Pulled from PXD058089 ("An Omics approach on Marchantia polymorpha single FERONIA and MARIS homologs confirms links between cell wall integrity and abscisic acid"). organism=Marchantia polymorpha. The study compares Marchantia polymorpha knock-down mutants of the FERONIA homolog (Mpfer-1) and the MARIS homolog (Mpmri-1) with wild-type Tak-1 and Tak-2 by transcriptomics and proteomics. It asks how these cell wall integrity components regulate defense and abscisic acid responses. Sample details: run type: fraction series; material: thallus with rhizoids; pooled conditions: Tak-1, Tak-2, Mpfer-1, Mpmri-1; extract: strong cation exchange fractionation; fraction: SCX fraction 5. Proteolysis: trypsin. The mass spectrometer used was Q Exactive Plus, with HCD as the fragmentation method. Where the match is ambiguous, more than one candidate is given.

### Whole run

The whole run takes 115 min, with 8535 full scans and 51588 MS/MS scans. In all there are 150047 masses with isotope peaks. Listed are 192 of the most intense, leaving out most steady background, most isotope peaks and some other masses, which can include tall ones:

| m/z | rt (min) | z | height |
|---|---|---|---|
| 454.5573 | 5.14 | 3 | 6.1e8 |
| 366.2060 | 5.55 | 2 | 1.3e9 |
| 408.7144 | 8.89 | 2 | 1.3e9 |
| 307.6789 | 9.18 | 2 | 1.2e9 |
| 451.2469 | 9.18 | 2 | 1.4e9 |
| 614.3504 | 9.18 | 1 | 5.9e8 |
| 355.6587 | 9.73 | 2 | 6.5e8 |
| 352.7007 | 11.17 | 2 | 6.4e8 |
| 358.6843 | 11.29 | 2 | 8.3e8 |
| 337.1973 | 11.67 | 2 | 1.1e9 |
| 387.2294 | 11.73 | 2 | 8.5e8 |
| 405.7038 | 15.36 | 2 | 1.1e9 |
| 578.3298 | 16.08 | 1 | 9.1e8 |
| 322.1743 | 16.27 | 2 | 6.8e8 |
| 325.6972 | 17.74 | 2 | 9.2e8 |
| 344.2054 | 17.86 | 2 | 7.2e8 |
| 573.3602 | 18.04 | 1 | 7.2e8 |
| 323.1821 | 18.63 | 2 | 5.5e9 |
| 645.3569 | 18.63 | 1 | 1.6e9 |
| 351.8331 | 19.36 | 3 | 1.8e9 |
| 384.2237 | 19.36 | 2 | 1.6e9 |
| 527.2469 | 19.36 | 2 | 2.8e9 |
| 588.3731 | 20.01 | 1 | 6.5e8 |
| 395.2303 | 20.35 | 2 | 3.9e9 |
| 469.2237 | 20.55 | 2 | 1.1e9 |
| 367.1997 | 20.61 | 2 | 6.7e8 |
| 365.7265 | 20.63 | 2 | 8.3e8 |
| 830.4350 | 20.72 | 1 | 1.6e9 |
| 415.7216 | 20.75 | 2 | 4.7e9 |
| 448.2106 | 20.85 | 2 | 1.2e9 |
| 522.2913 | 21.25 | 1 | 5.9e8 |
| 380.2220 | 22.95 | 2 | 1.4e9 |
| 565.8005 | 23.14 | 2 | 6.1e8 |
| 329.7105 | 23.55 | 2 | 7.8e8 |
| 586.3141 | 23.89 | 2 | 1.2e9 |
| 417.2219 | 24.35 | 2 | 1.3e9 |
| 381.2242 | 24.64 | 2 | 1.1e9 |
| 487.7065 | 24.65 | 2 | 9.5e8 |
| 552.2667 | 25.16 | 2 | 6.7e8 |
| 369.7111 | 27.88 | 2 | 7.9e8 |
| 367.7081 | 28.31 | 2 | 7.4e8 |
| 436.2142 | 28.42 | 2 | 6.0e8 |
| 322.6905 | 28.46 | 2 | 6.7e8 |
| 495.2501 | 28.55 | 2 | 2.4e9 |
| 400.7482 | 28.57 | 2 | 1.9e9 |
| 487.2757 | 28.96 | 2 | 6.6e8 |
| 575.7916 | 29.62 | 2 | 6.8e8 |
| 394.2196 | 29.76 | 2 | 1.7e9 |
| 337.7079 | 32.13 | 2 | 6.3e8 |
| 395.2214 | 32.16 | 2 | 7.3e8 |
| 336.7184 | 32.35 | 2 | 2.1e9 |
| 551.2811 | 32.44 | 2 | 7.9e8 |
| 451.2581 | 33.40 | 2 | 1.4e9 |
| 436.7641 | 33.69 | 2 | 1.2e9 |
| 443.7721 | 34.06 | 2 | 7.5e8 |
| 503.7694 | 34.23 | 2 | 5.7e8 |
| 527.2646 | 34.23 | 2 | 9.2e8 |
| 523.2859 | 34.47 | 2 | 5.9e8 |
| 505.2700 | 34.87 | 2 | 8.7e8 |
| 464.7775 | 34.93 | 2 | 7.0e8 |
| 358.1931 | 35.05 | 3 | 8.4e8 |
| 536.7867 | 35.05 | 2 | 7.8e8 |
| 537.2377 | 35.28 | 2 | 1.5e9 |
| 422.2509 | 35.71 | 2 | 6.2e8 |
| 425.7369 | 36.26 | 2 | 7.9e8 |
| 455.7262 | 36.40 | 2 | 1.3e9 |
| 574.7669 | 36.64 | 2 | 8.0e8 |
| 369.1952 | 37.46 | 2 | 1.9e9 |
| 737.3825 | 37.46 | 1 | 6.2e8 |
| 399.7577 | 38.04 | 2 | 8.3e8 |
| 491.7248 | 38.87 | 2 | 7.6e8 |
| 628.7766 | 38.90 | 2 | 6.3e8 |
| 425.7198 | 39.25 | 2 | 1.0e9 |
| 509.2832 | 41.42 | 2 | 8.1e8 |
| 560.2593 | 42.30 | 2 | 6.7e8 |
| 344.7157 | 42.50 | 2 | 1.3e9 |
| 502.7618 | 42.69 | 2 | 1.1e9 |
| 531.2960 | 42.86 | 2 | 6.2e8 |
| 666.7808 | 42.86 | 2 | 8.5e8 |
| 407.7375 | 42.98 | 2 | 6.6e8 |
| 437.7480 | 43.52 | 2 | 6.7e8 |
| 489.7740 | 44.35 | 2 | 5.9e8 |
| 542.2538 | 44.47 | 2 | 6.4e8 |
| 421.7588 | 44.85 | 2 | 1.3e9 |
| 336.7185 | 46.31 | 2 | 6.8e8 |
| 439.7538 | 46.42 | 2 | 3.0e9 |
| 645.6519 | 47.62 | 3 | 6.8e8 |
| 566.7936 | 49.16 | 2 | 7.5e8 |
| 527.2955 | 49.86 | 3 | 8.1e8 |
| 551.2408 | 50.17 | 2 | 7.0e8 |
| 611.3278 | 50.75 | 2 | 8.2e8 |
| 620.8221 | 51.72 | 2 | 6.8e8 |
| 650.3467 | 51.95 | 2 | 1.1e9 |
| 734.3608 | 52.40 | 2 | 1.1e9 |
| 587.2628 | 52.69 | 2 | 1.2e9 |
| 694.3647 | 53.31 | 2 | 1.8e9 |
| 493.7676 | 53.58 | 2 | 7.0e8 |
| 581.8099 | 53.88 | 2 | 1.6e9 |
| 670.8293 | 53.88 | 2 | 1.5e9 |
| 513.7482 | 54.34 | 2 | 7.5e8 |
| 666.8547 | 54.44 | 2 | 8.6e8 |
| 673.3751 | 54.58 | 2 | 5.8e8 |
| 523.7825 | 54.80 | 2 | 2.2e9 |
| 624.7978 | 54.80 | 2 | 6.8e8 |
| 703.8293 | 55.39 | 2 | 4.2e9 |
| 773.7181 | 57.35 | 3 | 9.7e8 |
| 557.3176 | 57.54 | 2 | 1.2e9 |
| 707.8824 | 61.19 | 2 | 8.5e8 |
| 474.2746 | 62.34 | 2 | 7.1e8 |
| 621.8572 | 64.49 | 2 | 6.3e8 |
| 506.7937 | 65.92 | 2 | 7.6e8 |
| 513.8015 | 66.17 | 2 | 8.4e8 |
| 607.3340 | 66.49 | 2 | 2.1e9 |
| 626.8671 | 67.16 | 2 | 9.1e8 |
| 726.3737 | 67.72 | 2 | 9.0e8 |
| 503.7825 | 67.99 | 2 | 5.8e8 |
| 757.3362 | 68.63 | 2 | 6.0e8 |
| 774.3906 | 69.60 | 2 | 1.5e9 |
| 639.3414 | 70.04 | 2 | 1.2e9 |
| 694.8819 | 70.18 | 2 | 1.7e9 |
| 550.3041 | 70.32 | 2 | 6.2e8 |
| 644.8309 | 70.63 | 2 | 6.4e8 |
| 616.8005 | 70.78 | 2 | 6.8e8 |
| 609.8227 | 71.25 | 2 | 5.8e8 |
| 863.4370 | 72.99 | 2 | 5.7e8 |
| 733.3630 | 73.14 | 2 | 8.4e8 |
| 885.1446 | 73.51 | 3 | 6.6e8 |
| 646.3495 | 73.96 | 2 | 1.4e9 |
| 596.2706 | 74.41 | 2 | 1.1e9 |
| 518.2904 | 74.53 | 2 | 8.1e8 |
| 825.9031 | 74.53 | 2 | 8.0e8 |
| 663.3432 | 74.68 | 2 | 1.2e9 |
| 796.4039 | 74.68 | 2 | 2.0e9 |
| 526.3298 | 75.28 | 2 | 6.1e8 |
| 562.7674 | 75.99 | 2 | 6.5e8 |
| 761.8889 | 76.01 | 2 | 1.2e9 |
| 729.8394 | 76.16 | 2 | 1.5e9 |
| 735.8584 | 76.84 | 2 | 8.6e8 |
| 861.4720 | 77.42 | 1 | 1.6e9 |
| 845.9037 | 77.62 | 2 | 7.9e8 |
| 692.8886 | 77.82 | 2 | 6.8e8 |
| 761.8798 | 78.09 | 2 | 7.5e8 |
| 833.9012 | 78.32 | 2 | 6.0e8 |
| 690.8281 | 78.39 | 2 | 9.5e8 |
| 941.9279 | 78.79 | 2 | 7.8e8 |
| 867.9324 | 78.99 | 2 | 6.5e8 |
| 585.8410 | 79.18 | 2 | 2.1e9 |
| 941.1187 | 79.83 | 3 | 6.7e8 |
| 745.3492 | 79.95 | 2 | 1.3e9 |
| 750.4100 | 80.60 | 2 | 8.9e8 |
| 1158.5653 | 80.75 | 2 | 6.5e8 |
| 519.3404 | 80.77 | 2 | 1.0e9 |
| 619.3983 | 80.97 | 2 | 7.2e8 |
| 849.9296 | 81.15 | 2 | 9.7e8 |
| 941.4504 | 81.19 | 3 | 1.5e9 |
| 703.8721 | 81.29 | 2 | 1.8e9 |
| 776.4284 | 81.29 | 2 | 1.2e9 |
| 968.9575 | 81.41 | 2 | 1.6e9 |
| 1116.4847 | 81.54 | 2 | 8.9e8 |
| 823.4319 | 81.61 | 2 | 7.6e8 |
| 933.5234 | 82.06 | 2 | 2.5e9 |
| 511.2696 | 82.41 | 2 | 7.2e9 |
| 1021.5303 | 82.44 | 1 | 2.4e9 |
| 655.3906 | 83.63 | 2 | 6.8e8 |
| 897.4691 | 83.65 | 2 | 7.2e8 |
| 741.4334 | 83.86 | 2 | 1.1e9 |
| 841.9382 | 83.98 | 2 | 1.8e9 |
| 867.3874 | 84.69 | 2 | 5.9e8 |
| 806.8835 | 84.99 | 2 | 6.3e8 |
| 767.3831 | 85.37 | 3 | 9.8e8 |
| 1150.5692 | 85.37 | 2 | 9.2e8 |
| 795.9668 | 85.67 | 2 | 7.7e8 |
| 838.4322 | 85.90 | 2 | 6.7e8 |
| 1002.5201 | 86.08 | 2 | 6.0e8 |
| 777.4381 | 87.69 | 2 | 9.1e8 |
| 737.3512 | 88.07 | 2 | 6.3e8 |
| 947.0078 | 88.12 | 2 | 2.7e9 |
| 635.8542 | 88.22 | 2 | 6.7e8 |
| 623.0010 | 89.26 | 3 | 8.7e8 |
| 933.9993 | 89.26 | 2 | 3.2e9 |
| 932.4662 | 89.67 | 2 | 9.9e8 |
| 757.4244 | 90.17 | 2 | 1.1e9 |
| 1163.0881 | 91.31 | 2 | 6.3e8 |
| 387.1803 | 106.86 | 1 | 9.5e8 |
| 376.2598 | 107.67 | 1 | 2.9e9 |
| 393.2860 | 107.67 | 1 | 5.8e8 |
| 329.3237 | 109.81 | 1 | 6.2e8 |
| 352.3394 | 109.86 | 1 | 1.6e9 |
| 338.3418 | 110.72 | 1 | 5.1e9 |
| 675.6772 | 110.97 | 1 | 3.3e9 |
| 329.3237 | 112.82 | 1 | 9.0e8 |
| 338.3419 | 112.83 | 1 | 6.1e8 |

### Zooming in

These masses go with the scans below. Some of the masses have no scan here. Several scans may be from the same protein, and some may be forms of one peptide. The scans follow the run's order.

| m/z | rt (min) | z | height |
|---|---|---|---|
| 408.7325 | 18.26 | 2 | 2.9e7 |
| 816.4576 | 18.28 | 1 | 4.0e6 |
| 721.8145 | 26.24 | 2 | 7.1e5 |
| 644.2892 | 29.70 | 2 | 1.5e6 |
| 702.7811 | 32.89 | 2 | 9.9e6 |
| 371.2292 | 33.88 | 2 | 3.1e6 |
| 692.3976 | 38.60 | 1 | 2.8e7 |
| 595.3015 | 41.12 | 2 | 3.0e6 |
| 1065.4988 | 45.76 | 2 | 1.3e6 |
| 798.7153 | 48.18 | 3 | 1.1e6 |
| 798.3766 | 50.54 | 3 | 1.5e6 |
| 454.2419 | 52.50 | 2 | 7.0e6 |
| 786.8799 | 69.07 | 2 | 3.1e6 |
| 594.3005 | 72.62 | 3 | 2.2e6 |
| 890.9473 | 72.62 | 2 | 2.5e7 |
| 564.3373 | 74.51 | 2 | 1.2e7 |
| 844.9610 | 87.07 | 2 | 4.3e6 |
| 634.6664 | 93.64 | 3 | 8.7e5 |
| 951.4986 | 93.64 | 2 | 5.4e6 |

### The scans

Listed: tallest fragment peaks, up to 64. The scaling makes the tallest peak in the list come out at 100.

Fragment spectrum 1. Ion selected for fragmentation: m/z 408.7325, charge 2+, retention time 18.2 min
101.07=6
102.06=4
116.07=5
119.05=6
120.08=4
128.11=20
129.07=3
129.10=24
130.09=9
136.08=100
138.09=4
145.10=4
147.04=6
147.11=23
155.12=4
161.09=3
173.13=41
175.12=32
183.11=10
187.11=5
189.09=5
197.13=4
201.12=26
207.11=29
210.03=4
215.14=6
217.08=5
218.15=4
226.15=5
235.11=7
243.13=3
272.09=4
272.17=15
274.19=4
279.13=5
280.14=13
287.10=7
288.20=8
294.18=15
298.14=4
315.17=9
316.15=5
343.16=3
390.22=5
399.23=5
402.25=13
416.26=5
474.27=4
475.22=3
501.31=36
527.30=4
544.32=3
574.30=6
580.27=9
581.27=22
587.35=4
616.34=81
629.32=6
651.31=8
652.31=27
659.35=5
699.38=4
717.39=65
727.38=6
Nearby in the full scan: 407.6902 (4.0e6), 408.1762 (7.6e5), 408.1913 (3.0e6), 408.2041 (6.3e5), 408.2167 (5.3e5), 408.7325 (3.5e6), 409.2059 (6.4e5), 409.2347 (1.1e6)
Rank 1: VTDVQVR (prob. 99%)
Source protein: Uncharacterized protein (AXG93_115s1880, A0A176W5Z5)
Matched peaks: 101.07 -> Imm-Q; 173.13 -> a_2; 175.12 -> y_1; 183.11 -> b_2-H2O; 201.12 -> b_2; 274.19 -> y_2; 298.14 -> b_3-H2O; 316.15 -> b_3; 343.16 -> internal DVQ; 402.25 -> y_3; 501.31 -> y_4; 616.34 -> y_5; 699.38 -> y_6-H2O; 717.39 -> y_6

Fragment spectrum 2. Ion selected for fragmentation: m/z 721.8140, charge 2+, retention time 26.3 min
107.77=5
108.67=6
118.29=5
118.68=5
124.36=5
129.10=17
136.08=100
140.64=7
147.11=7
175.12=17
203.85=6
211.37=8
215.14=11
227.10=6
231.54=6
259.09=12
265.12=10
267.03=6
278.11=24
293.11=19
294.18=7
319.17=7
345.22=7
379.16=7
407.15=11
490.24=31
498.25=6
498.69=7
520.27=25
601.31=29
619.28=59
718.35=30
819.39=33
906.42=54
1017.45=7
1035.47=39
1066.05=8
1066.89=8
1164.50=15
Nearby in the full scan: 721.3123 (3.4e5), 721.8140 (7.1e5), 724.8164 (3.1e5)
Rank 1: GGYEESTVEGNGSR via the M+1 peak (prob. 99%)
Source protein: DNA-repair protein Xrcc1 N-terminal domain-containing protein (Mp_5g13240, A0AAF6BHW3)
Matched peaks: 136.08 -> Imm-Y; 175.12 -> y_1; 259.09 -> internal EE; 265.12 -> internal YE-CO; 278.11 -> b_3; 293.11 -> internal YE; 319.17 -> y_3; 379.16 -> a_4; 407.15 -> b_4; 490.24 -> y_5; 619.28 -> y_6; 718.35 -> y_7; 819.39 -> y_8; 906.42 -> y_9; 1035.47 -> y_10; 1164.50 -> y_11

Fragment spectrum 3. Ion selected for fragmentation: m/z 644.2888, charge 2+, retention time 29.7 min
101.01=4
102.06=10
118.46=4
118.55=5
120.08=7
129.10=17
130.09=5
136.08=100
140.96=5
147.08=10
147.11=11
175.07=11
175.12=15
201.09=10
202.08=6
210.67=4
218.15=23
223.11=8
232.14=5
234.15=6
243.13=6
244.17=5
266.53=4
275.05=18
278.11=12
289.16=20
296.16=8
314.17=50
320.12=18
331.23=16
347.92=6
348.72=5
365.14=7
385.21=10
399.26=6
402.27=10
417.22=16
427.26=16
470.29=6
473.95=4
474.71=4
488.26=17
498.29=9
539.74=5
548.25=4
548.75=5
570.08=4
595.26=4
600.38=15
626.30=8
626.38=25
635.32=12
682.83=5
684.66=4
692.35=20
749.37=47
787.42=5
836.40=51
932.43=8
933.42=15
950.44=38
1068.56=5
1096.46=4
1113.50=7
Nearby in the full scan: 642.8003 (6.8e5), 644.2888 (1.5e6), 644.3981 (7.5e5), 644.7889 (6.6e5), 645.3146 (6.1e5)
Rank 1: SSYNSGGFAQGGR (prob. 99%)
Source protein: DNA-repair protein Xrcc1 N-terminal domain-containing protein (Mp_5g13240, A0AAF6BHW3)
Matched peaks: 120.08 -> Imm-F; 136.08 -> Imm-Y; 147.08 -> a_2; 175.07 -> b_2; 175.12 -> y_1; 202.08 -> internal NS; 232.14 -> y_2; 278.11 -> internal YN; 289.16 -> y_3; 320.12 -> b_3-H2O; 365.14 -> internal SYN; 417.22 -> y_4; 488.26 -> y_5; 548.25 -> y_11-H2O(2+); 548.75 -> y_11-NH3(2+); 635.32 -> y_6; 692.35 -> y_7; 749.37 -> y_8; 836.40 -> y_9; 932.43 -> y_10-H2O; 933.42 -> y_10-NH3; 950.44 -> y_10

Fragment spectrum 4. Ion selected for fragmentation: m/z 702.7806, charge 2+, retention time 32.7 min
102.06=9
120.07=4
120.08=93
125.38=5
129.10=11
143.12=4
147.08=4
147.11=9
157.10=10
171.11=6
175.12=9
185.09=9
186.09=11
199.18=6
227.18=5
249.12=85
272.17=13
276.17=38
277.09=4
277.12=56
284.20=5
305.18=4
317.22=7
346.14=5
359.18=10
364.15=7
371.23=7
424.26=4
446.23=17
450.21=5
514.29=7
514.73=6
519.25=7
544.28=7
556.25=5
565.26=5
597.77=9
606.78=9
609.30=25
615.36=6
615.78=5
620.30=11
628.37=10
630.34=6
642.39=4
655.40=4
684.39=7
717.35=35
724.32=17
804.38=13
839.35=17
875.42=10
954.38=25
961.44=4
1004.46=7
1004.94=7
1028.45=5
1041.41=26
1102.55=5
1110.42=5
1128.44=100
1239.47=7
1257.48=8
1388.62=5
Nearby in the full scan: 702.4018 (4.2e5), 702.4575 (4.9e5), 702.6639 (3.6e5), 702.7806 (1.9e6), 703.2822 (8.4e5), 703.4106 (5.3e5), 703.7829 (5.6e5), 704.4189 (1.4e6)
Rank 1: FESSDDDYSSPR (prob. 99%)
Source protein: RNA helicase (AXG93_1615s1420, A0A176VUK2)
Matched peaks: 102.06 -> Imm-E; 120.08 -> Imm-F; 157.10 -> internal SP-CO; 175.12 -> y_1; 185.09 -> internal SP; 249.12 -> a_2; 272.17 -> y_2; 277.12 -> b_2; 346.14 -> b_3-H2O; 364.15 -> b_3; 446.23 -> y_4; 609.30 -> y_5; 724.32 -> y_6; 839.35 -> y_7; 954.38 -> y_8; 1041.41 -> y_9; 1110.42 -> y_10-H2O; 1128.44 -> y_10; 1239.47 -> y_11-H2O; 1257.48 -> y_11

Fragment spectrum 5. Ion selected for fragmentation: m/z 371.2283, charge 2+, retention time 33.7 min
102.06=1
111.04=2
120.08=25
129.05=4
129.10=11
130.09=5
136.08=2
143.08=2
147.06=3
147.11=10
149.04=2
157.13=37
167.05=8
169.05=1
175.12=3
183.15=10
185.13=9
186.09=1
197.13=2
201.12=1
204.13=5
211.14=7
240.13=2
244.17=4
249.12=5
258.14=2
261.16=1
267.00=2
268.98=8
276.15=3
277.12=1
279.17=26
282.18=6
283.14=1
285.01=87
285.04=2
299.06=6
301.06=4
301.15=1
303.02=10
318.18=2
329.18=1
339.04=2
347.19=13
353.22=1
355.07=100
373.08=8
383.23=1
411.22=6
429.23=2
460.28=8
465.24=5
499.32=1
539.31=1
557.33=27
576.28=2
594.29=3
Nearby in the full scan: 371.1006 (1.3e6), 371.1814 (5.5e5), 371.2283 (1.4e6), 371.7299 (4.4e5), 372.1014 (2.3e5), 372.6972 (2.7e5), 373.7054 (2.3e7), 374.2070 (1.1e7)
Rank 1: ALPLAEK (prob. 85%)
Source protein: DNA-repair protein Xrcc1 N-terminal domain-containing protein (Mp_5g13240, A0AAF6BHW3)
Matched peaks: 102.06 -> Imm-E; 129.10 -> y_1-H2O; 130.09 -> y_1-NH3; 147.11 -> y_1; 157.13 -> a_2; 185.13 -> b_2; 258.14 -> y_2-H2O; 276.15 -> y_2; 279.17 -> y_5(2+); 282.18 -> b_3; 329.18 -> y_3-H2O; 347.19 -> y_3; 411.22 -> internal PLAE; 460.28 -> y_4; 539.31 -> y_5-H2O; 557.33 -> y_5

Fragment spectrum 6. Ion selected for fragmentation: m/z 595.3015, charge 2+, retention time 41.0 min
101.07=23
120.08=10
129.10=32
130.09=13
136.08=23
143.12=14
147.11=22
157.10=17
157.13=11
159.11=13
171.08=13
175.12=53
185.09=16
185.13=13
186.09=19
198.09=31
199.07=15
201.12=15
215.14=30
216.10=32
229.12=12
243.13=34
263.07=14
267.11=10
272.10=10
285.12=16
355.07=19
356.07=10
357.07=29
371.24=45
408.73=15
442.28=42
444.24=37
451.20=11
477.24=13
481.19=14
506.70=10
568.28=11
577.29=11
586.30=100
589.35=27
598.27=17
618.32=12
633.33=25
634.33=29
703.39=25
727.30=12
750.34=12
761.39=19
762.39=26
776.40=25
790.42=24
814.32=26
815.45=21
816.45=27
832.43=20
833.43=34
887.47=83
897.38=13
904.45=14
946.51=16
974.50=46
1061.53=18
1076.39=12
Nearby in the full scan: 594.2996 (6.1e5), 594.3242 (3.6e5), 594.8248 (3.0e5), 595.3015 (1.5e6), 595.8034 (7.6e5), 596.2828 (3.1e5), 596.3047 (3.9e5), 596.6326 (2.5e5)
Rank 1: QSSPSNFAPVR (prob. 99%)
Source protein: DNA-repair protein Xrcc1 N-terminal domain-containing protein (Mp_5g13240, A0AAF6BHW3)
Matched peaks: 101.07 -> a_1; 120.08 -> Imm-F; 157.10 -> internal SP-CO; 175.12 -> y_1; 185.09 -> internal SP; 198.09 -> b_2-H2O; 199.07 -> b_2-NH3; 216.10 -> b_2; 285.12 -> b_3-H2O; 371.24 -> y_3; 442.28 -> y_4; 444.24 -> y_8(2+); 586.30 -> parent-H2O(2+); 589.35 -> y_5; 703.39 -> y_6; 790.42 -> y_7; 887.47 -> y_8; 974.50 -> y_9; 1061.53 -> y_10
Likely co-fragmented peptide: ELLAQGVSQSR [z=2] - 243.13 -> b_2; 477.24 -> y_4; 633.33 -> y_6; 761.39 -> y_7; 832.43 -> y_8

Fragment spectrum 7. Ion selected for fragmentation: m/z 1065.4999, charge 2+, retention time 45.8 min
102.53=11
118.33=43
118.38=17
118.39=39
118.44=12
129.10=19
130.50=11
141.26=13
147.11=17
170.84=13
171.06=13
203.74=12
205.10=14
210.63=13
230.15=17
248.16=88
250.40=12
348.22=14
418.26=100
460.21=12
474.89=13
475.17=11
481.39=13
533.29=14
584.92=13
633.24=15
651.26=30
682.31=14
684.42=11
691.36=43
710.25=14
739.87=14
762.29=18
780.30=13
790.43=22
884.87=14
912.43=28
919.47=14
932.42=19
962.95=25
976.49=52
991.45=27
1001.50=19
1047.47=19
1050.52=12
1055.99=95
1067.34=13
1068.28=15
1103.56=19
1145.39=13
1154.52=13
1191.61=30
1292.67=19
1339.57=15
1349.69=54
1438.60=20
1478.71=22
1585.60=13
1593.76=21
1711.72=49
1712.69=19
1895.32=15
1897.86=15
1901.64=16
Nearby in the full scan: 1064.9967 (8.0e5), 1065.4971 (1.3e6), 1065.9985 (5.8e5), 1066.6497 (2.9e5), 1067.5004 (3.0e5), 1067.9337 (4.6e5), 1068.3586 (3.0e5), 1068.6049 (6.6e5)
Rank 1: FGTTEDEGTSKGEVSADGITK via the M+1 peak (prob. 99%)
Source protein: DNA-repair protein Xrcc1 N-terminal domain-containing protein (Mp_5g13240, A0AAF6BHW3)
Matched peaks: 129.10 -> y_1-H2O; 147.11 -> y_1; 205.10 -> b_2; 230.15 -> y_2-H2O; 248.16 -> y_2; 418.26 -> y_4; 533.29 -> y_5; 633.24 -> b_6-H2O; 651.26 -> b_6; 691.36 -> y_7; 739.87 -> y_15(2+); 762.29 -> b_7-H2O; 780.30 -> b_7; 790.43 -> y_8; 884.87 -> b_18(2+); 912.43 -> y_18(2+); 919.47 -> y_9; 932.42 -> b_19-H2O(2+); 962.95 -> y_19(2+); 976.49 -> y_10; 991.45 -> y_20(2+); 1055.99 -> parent-H2O(2+); 1191.61 -> y_12; 1292.67 -> y_13; 1339.57 -> b_13; 1349.69 -> y_14; 1478.71 -> y_15; 1593.76 -> y_16; 1711.72 -> b_17

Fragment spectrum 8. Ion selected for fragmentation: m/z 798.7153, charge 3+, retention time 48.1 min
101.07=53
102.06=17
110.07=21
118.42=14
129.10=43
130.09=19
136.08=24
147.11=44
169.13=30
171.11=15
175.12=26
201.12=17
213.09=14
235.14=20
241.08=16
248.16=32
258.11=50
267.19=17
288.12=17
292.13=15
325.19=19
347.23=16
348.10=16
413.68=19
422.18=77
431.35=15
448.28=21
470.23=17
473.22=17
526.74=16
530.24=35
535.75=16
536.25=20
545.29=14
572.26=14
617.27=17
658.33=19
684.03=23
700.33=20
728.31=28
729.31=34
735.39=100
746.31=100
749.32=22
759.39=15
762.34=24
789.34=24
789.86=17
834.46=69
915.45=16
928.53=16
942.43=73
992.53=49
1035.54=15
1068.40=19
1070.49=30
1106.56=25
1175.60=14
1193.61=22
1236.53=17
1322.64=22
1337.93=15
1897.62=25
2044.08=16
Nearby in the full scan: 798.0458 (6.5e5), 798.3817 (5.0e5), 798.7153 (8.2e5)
Rank 1: SSFHASEPVQESNGTVGTETVTK via the M+2 peak (prob. 99%)
Source protein: DNA-repair protein Xrcc1 N-terminal domain-containing protein (Mp_5g13240, A0AAF6BHW3)
Matched peaks: 101.07 -> Imm-Q; 102.06 -> Imm-E; 110.07 -> Imm-H; 129.10 -> y_1-H2O; 130.09 -> y_1-NH3; 147.11 -> y_1; 201.12 -> internal TV; 248.16 -> y_2; 258.11 -> internal QE; 288.12 -> internal ASE; 325.19 -> internal PVQ; 347.23 -> y_3; 422.18 -> b_8(2+); 448.28 -> y_4; 526.74 -> b_10-H2O(2+); 530.24 -> b_5; 535.75 -> b_10(2+); 536.25 -> b_10(2+)+i; 617.27 -> b_6; 728.31 -> b_7-H2O; 729.31 -> b_14(2+); 735.39 -> y_7; 746.31 -> b_7; 834.46 -> y_8; 942.43 -> b_9; 992.53 -> y_10; 1070.49 -> b_10; 1106.56 -> y_11; 1175.60 -> y_12-H2O; 1193.61 -> y_12; 1322.64 -> y_13

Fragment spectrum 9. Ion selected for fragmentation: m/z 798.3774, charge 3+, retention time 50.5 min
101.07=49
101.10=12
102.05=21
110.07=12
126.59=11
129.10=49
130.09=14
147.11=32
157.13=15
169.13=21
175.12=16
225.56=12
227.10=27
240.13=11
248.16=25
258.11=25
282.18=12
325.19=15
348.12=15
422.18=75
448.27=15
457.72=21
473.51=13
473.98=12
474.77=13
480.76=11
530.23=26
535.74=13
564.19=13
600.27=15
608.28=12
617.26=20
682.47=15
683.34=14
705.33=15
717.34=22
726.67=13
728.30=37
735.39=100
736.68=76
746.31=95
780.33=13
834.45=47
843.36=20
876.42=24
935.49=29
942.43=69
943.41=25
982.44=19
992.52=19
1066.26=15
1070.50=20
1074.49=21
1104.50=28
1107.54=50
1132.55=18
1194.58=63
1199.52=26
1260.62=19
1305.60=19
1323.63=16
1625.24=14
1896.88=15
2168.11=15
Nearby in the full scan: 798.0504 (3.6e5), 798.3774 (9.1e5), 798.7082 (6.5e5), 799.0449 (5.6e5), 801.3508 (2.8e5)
Rank 1: SSFHASEPVQESN(deam)GTVGTETVTK (prob. 99%)
Source protein: DNA-repair protein Xrcc1 N-terminal domain-containing protein (Mp_5g13240, A0AAF6BHW3)
Matched peaks: 101.07 -> Imm-Q; 102.05 -> Imm-E; 110.07 -> Imm-H; 129.10 -> y_1-H2O; 130.09 -> y_1-NH3; 147.11 -> y_1; 227.10 -> internal EP; 248.16 -> y_2; 258.11 -> internal QE; 325.19 -> internal PVQ; 422.18 -> b_8(2+); 448.27 -> y_4; 530.23 -> b_5; 535.74 -> b_10(2+); 600.27 -> b_11(2+); 617.26 -> b_6; 717.34 -> y_14-H2O(2+); 728.30 -> b_7-H2O; 735.39 -> y_7; 746.31 -> b_7; 780.33 -> b_15(2+); 834.45 -> y_8; 843.36 -> b_8; 935.49 -> y_9; 942.43 -> b_9; 992.52 -> y_10; 1070.50 -> b_10; 1107.54 -> y_11; 1194.58 -> y_12; 1199.52 -> b_11; 1305.60 -> y_13-H2O; 1323.63 -> y_13

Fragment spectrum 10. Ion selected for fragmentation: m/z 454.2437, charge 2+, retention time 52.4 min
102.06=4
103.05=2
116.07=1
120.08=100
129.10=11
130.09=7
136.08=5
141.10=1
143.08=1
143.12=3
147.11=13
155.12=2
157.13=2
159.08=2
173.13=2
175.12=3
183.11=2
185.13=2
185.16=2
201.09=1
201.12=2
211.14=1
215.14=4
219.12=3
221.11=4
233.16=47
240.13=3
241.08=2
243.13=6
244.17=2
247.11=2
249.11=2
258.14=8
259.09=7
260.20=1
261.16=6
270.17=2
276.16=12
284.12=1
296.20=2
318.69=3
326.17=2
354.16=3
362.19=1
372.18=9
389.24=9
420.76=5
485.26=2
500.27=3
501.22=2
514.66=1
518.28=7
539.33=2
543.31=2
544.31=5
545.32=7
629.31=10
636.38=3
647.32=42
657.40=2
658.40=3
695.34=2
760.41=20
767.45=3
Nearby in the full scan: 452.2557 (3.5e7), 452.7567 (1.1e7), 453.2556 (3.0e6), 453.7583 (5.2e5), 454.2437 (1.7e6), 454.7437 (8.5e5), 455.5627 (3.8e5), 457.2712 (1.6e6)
Rank 1: FLEEIEK (prob. 99%)
Source protein: Ubiquinol oxidase (AXG93_2550s1220, A0A176VLI5)
Matched peaks: 102.06 -> Imm-E; 120.08 -> Imm-F; 129.10 -> y_1-H2O; 130.09 -> y_1-NH3; 147.11 -> y_1; 215.14 -> internal LE-CO; 233.16 -> a_2; 241.08 -> internal EE-H2O; 243.13 -> internal LE; 258.14 -> y_2-H2O; 259.09 -> internal EE; 261.16 -> b_2; 276.16 -> y_2; 354.16 -> internal LEE-H2O; 372.18 -> internal LEE; 389.24 -> y_3; 485.26 -> internal LEEI; 500.27 -> y_4-H2O; 501.22 -> internal EEIE; 518.28 -> y_4; 629.31 -> y_5-H2O; 647.32 -> y_5; 760.41 -> y_6

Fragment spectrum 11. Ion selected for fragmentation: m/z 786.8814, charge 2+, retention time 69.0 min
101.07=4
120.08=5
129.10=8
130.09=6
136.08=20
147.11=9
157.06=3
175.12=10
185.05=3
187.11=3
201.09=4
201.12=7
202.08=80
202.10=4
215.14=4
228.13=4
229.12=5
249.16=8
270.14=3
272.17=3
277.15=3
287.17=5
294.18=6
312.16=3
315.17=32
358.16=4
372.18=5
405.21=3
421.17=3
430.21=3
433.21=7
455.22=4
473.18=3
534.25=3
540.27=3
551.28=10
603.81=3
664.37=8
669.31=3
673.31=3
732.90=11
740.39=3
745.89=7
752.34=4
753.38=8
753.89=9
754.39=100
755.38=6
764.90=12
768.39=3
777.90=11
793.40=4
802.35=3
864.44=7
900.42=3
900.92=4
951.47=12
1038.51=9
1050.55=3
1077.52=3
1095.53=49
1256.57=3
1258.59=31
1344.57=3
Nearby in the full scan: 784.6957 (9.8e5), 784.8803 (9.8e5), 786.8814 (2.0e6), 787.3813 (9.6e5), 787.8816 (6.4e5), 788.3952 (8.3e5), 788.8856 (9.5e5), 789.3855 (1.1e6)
Rank 1: SNLYGSSAEIQEFK (prob. 99%)
Source protein: DNA-repair protein Xrcc1 N-terminal domain-containing protein (Mp_5g13240, A0AAF6BHW3)
Matched peaks: 101.07 -> Imm-Q; 120.08 -> Imm-F; 129.10 -> y_1-H2O; 130.09 -> y_1-NH3; 136.08 -> Imm-Y; 147.11 -> y_1; 185.05 -> b_2-NH3; 201.09 -> internal AE; 202.08 -> b_2; 228.13 -> internal NL; 277.15 -> y_2-NH3; 287.17 -> a_3; 294.18 -> y_2; 315.17 -> b_3; 405.21 -> y_3-H2O; 534.25 -> y_4-NH3; 551.28 -> y_4; 664.37 -> y_5; 793.40 -> y_6; 864.44 -> y_7; 951.47 -> y_8; 1038.51 -> y_9; 1077.52 -> y_10-H2O; 1095.53 -> y_10; 1258.59 -> y_11

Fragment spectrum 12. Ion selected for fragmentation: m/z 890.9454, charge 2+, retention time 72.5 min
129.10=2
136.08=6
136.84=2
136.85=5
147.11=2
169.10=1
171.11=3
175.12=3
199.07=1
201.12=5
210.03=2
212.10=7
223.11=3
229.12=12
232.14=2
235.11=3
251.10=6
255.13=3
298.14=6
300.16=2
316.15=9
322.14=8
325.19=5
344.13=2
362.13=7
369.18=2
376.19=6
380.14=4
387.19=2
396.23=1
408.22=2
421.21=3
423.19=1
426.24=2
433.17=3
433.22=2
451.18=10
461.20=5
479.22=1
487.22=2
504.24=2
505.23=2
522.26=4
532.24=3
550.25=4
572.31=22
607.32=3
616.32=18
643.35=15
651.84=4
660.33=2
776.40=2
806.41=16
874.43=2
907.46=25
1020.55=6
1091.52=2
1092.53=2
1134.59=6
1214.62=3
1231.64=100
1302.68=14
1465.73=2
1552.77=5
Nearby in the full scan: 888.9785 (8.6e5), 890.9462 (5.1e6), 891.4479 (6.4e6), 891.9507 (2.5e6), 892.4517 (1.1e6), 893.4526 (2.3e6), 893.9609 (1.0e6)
Rank 1: VESYAPNLTYAPVGSGR (prob. 99%)
Source protein: Uncharacterized protein (AXG93_115s1880, A0A176W5Z5)
Matched peaks: 136.08 -> Imm-Y; 169.10 -> internal AP; 175.12 -> y_1; 201.12 -> a_2; 212.10 -> internal PN; 223.11 -> internal SY-CO; 229.12 -> b_2; 232.14 -> y_2; 235.11 -> internal YA; 251.10 -> internal SY; 298.14 -> b_3-H2O; 316.15 -> b_3; 322.14 -> internal SYA; 325.19 -> internal PNL; 362.13 -> internal ESY-H2O; 376.19 -> y_4; 380.14 -> internal ESY; 426.24 -> internal PNLT; 461.20 -> b_4-H2O; 479.22 -> b_4; 522.26 -> a_5; 532.24 -> b_5-H2O; 550.25 -> b_5; 572.31 -> y_6; 607.32 -> y_12-H2O(2+); 616.32 -> y_12(2+); 643.35 -> y_7; 651.84 -> y_13(2+); 660.33 -> internal PNLTYA; 806.41 -> y_8; 874.43 -> b_8; 907.46 -> y_9; 1020.55 -> y_10; 1134.59 -> y_11; 1214.62 -> y_12-NH3; 1231.64 -> y_12; 1302.68 -> y_13; 1465.73 -> y_14; 1552.77 -> y_15

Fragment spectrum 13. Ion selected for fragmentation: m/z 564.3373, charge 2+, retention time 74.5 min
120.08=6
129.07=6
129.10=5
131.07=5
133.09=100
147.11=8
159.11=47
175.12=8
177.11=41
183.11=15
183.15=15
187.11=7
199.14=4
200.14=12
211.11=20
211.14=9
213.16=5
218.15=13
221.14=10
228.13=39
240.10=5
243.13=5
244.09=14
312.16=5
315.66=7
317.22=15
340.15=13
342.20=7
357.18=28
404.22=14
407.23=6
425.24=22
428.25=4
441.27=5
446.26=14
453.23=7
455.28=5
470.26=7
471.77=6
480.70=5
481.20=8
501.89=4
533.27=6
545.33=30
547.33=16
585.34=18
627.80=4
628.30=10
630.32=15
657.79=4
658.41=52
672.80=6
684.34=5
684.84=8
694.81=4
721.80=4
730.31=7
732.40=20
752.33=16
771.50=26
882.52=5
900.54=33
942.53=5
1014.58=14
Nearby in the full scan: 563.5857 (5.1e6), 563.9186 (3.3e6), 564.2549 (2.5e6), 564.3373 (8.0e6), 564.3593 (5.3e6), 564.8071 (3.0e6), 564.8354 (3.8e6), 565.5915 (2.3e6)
Rank 1: LNELLVEVAK (prob. 99%)
Source protein: Protein kinase domain-containing protein (AXG93_2121s1100, A0A176WBB7)
Matched peaks: 129.10 -> y_1-H2O; 147.11 -> y_1; 200.14 -> a_2; 211.11 -> b_2-NH3; 218.15 -> y_2; 228.13 -> b_2; 317.22 -> y_3; 340.15 -> b_3-NH3; 342.20 -> internal LVE; 357.18 -> b_3; 428.25 -> y_4-H2O; 441.27 -> internal LVEV; 446.26 -> y_4; 453.23 -> b_4-NH3; 455.28 -> internal ELLV; 470.26 -> b_4; 545.33 -> y_5; 658.41 -> y_6; 771.50 -> y_7; 882.52 -> y_8-H2O; 900.54 -> y_8; 1014.58 -> y_9

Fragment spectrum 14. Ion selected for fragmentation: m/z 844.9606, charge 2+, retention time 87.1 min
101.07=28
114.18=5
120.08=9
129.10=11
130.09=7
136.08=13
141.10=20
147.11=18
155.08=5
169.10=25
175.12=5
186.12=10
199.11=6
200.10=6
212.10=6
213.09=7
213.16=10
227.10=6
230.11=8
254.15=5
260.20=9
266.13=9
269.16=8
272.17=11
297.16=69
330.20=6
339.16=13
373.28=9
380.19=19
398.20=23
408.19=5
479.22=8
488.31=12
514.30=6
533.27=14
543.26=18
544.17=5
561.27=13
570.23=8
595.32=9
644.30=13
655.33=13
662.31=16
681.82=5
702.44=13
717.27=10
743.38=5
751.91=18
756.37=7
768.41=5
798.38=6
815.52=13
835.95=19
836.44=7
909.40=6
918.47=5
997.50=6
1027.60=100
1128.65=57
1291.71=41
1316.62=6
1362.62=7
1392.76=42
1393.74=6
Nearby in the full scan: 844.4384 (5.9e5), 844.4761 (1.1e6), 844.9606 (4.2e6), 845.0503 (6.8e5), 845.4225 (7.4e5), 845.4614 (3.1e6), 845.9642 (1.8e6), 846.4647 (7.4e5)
Rank 1: PAQTYTPDITIDLLK (prob. 99%)
Source protein: Ubiquinol oxidase (AXG93_2550s1220, A0A176VLI5)
Matched peaks: 101.07 -> Imm-Q; 129.10 -> y_1-H2O; 130.09 -> y_1-NH3; 136.08 -> Imm-Y; 141.10 -> a_2; 147.11 -> y_1; 169.10 -> b_2; 199.11 -> internal TP; 200.10 -> internal AQ; 212.10 -> internal QT-H2O; 213.09 -> internal PD; 230.11 -> internal QT; 260.20 -> y_2; 269.16 -> a_3; 297.16 -> b_3; 373.28 -> y_3; 380.19 -> b_4-H2O; 398.20 -> b_4; 488.31 -> y_4; 514.30 -> y_9(2+); 533.27 -> a_5; 543.26 -> b_5-H2O; 561.27 -> b_5; 644.30 -> b_6-H2O; 655.33 -> internal PDITID; 662.31 -> b_6; 702.44 -> y_6; 751.91 -> y_13-H2O(2+); 815.52 -> y_7; 835.95 -> parent-H2O(2+); 836.44 -> parent-NH3(2+); 1027.60 -> y_9; 1128.65 -> y_10; 1291.71 -> y_11; 1392.76 -> y_12

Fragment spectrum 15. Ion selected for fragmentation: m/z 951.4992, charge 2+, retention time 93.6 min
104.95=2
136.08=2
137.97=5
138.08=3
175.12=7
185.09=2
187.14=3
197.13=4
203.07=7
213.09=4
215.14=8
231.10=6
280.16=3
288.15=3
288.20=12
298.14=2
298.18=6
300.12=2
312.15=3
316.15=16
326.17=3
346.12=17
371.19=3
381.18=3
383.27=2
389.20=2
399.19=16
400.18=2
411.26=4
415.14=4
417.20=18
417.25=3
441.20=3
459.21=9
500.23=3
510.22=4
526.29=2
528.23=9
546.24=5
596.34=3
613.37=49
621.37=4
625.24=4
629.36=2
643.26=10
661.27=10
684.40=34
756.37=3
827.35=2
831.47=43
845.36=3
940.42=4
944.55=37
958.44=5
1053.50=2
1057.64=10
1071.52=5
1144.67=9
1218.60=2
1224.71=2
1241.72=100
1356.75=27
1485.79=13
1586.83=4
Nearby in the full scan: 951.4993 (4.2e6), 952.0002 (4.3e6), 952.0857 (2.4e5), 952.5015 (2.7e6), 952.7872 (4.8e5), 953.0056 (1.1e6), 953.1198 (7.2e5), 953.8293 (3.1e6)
Rank 1: SDLTEDPSLLFAPVELR (prob. 99%)
Source protein: DNA-repair protein Xrcc1 N-terminal domain-containing protein (Mp_5g13240, A0AAF6BHW3)
Matched peaks: 175.12 -> y_1; 185.09 -> internal PS; 187.14 -> internal LT-CO; 197.13 -> internal PV; 203.07 -> b_2; 213.09 -> internal DP; 215.14 -> internal LT; 231.10 -> internal TE; 280.16 -> internal PSL-H2O; 288.15 -> a_3; 288.20 -> y_2; 298.14 -> b_3-H2O; 298.18 -> internal PSL; 300.12 -> internal DPS; 316.15 -> b_3; 326.17 -> internal PVE; 346.12 -> internal TED; 389.20 -> a_4; 399.19 -> b_4-H2O; 411.26 -> internal PSLL; 417.20 -> b_4; 417.25 -> y_3; 459.21 -> internal DLTE; 528.23 -> b_5-H2O; 546.24 -> b_5; 596.34 -> y_5-NH3; 613.37 -> y_5; 621.37 -> y_11(2+); 629.36 -> internal PSLLFA; 643.26 -> b_6-H2O; 661.27 -> b_6; 684.40 -> y_6; 831.47 -> y_7; 940.42 -> b_9-H2O; 944.55 -> y_8; 958.44 -> b_9; 1053.50 -> b_10-H2O; 1057.64 -> y_9; 1071.52 -> b_10; 1144.67 -> y_10; 1241.72 -> y_11; 1356.75 -> y_12; 1485.79 -> y_13; 1586.83 -> y_14

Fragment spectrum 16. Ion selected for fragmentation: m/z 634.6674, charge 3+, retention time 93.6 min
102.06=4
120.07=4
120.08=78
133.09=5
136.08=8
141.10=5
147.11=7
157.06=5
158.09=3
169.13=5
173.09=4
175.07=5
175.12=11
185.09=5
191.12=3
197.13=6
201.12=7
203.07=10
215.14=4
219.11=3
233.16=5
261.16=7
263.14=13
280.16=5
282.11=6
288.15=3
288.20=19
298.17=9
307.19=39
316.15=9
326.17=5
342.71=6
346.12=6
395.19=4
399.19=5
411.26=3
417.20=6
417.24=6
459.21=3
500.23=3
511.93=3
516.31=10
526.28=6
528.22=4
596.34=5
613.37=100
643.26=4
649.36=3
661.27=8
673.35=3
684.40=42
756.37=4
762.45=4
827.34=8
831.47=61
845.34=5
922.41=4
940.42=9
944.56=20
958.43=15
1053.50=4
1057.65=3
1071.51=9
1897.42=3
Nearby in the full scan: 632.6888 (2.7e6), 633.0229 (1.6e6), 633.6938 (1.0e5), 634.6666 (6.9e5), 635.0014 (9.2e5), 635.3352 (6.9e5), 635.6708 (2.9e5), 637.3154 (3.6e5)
Same neutral mass as scan 15, in a different charge state and at about the same time. Shared peaks include that scan's y_1, y_2, y_3, y_5, y_6, y_7, y_8 and y_9.
Rank 1: SDLTEDPSLLFAPVELR (prob. 99%)
Source protein: DNA-repair protein Xrcc1 N-terminal domain-containing protein (Mp_5g13240, A0AAF6BHW3)
Matched peaks: 102.06 -> Imm-E; 120.08 -> Imm-F; 158.09 -> y_1-NH3; 169.13 -> internal PV-CO; 175.07 -> a_2; 175.12 -> y_1; 185.09 -> internal PS; 191.12 -> internal FA-CO; 197.13 -> internal PV; 201.12 -> internal SL; 203.07 -> b_2; 215.14 -> internal LT; 219.11 -> internal FA; 233.16 -> internal LF-CO; 261.16 -> internal LF; 280.16 -> internal PSL-H2O; 288.15 -> a_3; 288.20 -> y_2; 298.17 -> internal PSL; 307.19 -> y_5(2+); 316.15 -> b_3; 326.17 -> internal PVE; 342.71 -> y_6(2+); 346.12 -> internal TED; 399.19 -> b_4-H2O; 411.26 -> internal PSLL; 417.20 -> b_4; 417.24 -> y_3; 459.21 -> internal DLTE; 516.31 -> y_4; 528.22 -> b_5-H2O; 596.34 -> y_5-NH3; 613.37 -> y_5; 643.26 -> b_6-H2O; 661.27 -> b_6; 684.40 -> y_6; 827.34 -> b_8-H2O; 831.47 -> y_7; 845.34 -> b_8; 940.42 -> b_9-H2O; 944.56 -> y_8; 958.43 -> b_9; 1053.50 -> b_10-H2O; 1057.65 -> y_9; 1071.51 -> b_10

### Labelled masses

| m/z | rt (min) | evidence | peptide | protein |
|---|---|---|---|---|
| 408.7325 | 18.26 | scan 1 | VTDVQVR | Uncharacterized protein (A0A176W5Z5) |
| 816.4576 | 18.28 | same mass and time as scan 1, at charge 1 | VTDVQVR | Uncharacterized protein (A0A176W5Z5) |
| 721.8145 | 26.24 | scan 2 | GGYEESTVEGNGSR via the M+1 peak | DNA-repair protein Xrcc1 N-terminal domain-containing protein (A0AAF6BHW3) |
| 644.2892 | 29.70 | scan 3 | SSYNSGGFAQGGR | DNA-repair protein Xrcc1 N-terminal domain-containing protein (A0AAF6BHW3) |
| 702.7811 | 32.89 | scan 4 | FESSDDDYSSPR | RNA helicase (A0A176VUK2) |
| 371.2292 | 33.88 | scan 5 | ALPLAEK | DNA-repair protein Xrcc1 N-terminal domain-containing protein (A0AAF6BHW3) |
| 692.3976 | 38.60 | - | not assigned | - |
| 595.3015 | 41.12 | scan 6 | QSSPSNFAPVR | DNA-repair protein Xrcc1 N-terminal domain-containing protein (A0AAF6BHW3) |
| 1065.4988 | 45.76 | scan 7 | FGTTEDEGTSKGEVSADGITK via the M+1 peak | DNA-repair protein Xrcc1 N-terminal domain-containing protein (A0AAF6BHW3) |
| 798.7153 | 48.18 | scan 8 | SSFHASEPVQESNGTVGTETVTK via the M+2 peak | DNA-repair protein Xrcc1 N-terminal domain-containing protein (A0AAF6BHW3) |
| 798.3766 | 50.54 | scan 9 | SSFHASEPVQESN(deam)GTVGTETVTK | DNA-repair protein Xrcc1 N-terminal domain-containing protein (A0AAF6BHW3) |
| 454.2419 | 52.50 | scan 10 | FLEEIEK | Ubiquinol oxidase (A0A176VLI5) |
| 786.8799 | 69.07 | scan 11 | SNLYGSSAEIQEFK | DNA-repair protein Xrcc1 N-terminal domain-containing protein (A0AAF6BHW3) |
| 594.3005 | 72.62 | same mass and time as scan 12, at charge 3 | VESYAPNLTYAPVGSGR | Uncharacterized protein (A0A176W5Z5) |
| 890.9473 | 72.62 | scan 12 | VESYAPNLTYAPVGSGR | Uncharacterized protein (A0A176W5Z5) |
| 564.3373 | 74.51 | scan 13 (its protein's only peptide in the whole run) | LNELLVEVAK | Protein kinase domain-containing protein (A0A176WBB7) (rests on one peptide) |
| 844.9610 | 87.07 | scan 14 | PAQTYTPDITIDLLK | Ubiquinol oxidase (A0A176VLI5) |
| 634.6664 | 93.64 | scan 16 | SDLTEDPSLLFAPVELR | DNA-repair protein Xrcc1 N-terminal domain-containing protein (A0AAF6BHW3) |
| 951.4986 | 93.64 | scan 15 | SDLTEDPSLLFAPVELR | DNA-repair protein Xrcc1 N-terminal domain-containing protein (A0AAF6BHW3) |

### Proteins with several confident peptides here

- Scans 1 and 12: 2 peptides of Uncharacterized protein (AXG93_115s1880, A0A176W5Z5). These scans cover residues 181-204 of its 326 residues.
- Scans 2, 3, 5, 6, 7, 8, 9, 11, 15 and 16: 8 peptides of DNA-repair protein Xrcc1 N-terminal domain-containing protein (Mp_5g13240, A0AAF6BHW3). These scans cover residues 653-713, 1509-1522, 1664-1670, 1887-1897, 2160-2172 and 2178-2191 of its 2257 residues.
- Scans 10 and 14: 2 peptides of Ubiquinol oxidase (AXG93_2550s1220, A0A176VLI5). These scans cover residues 137-151 and 290-296 of its 361 residues.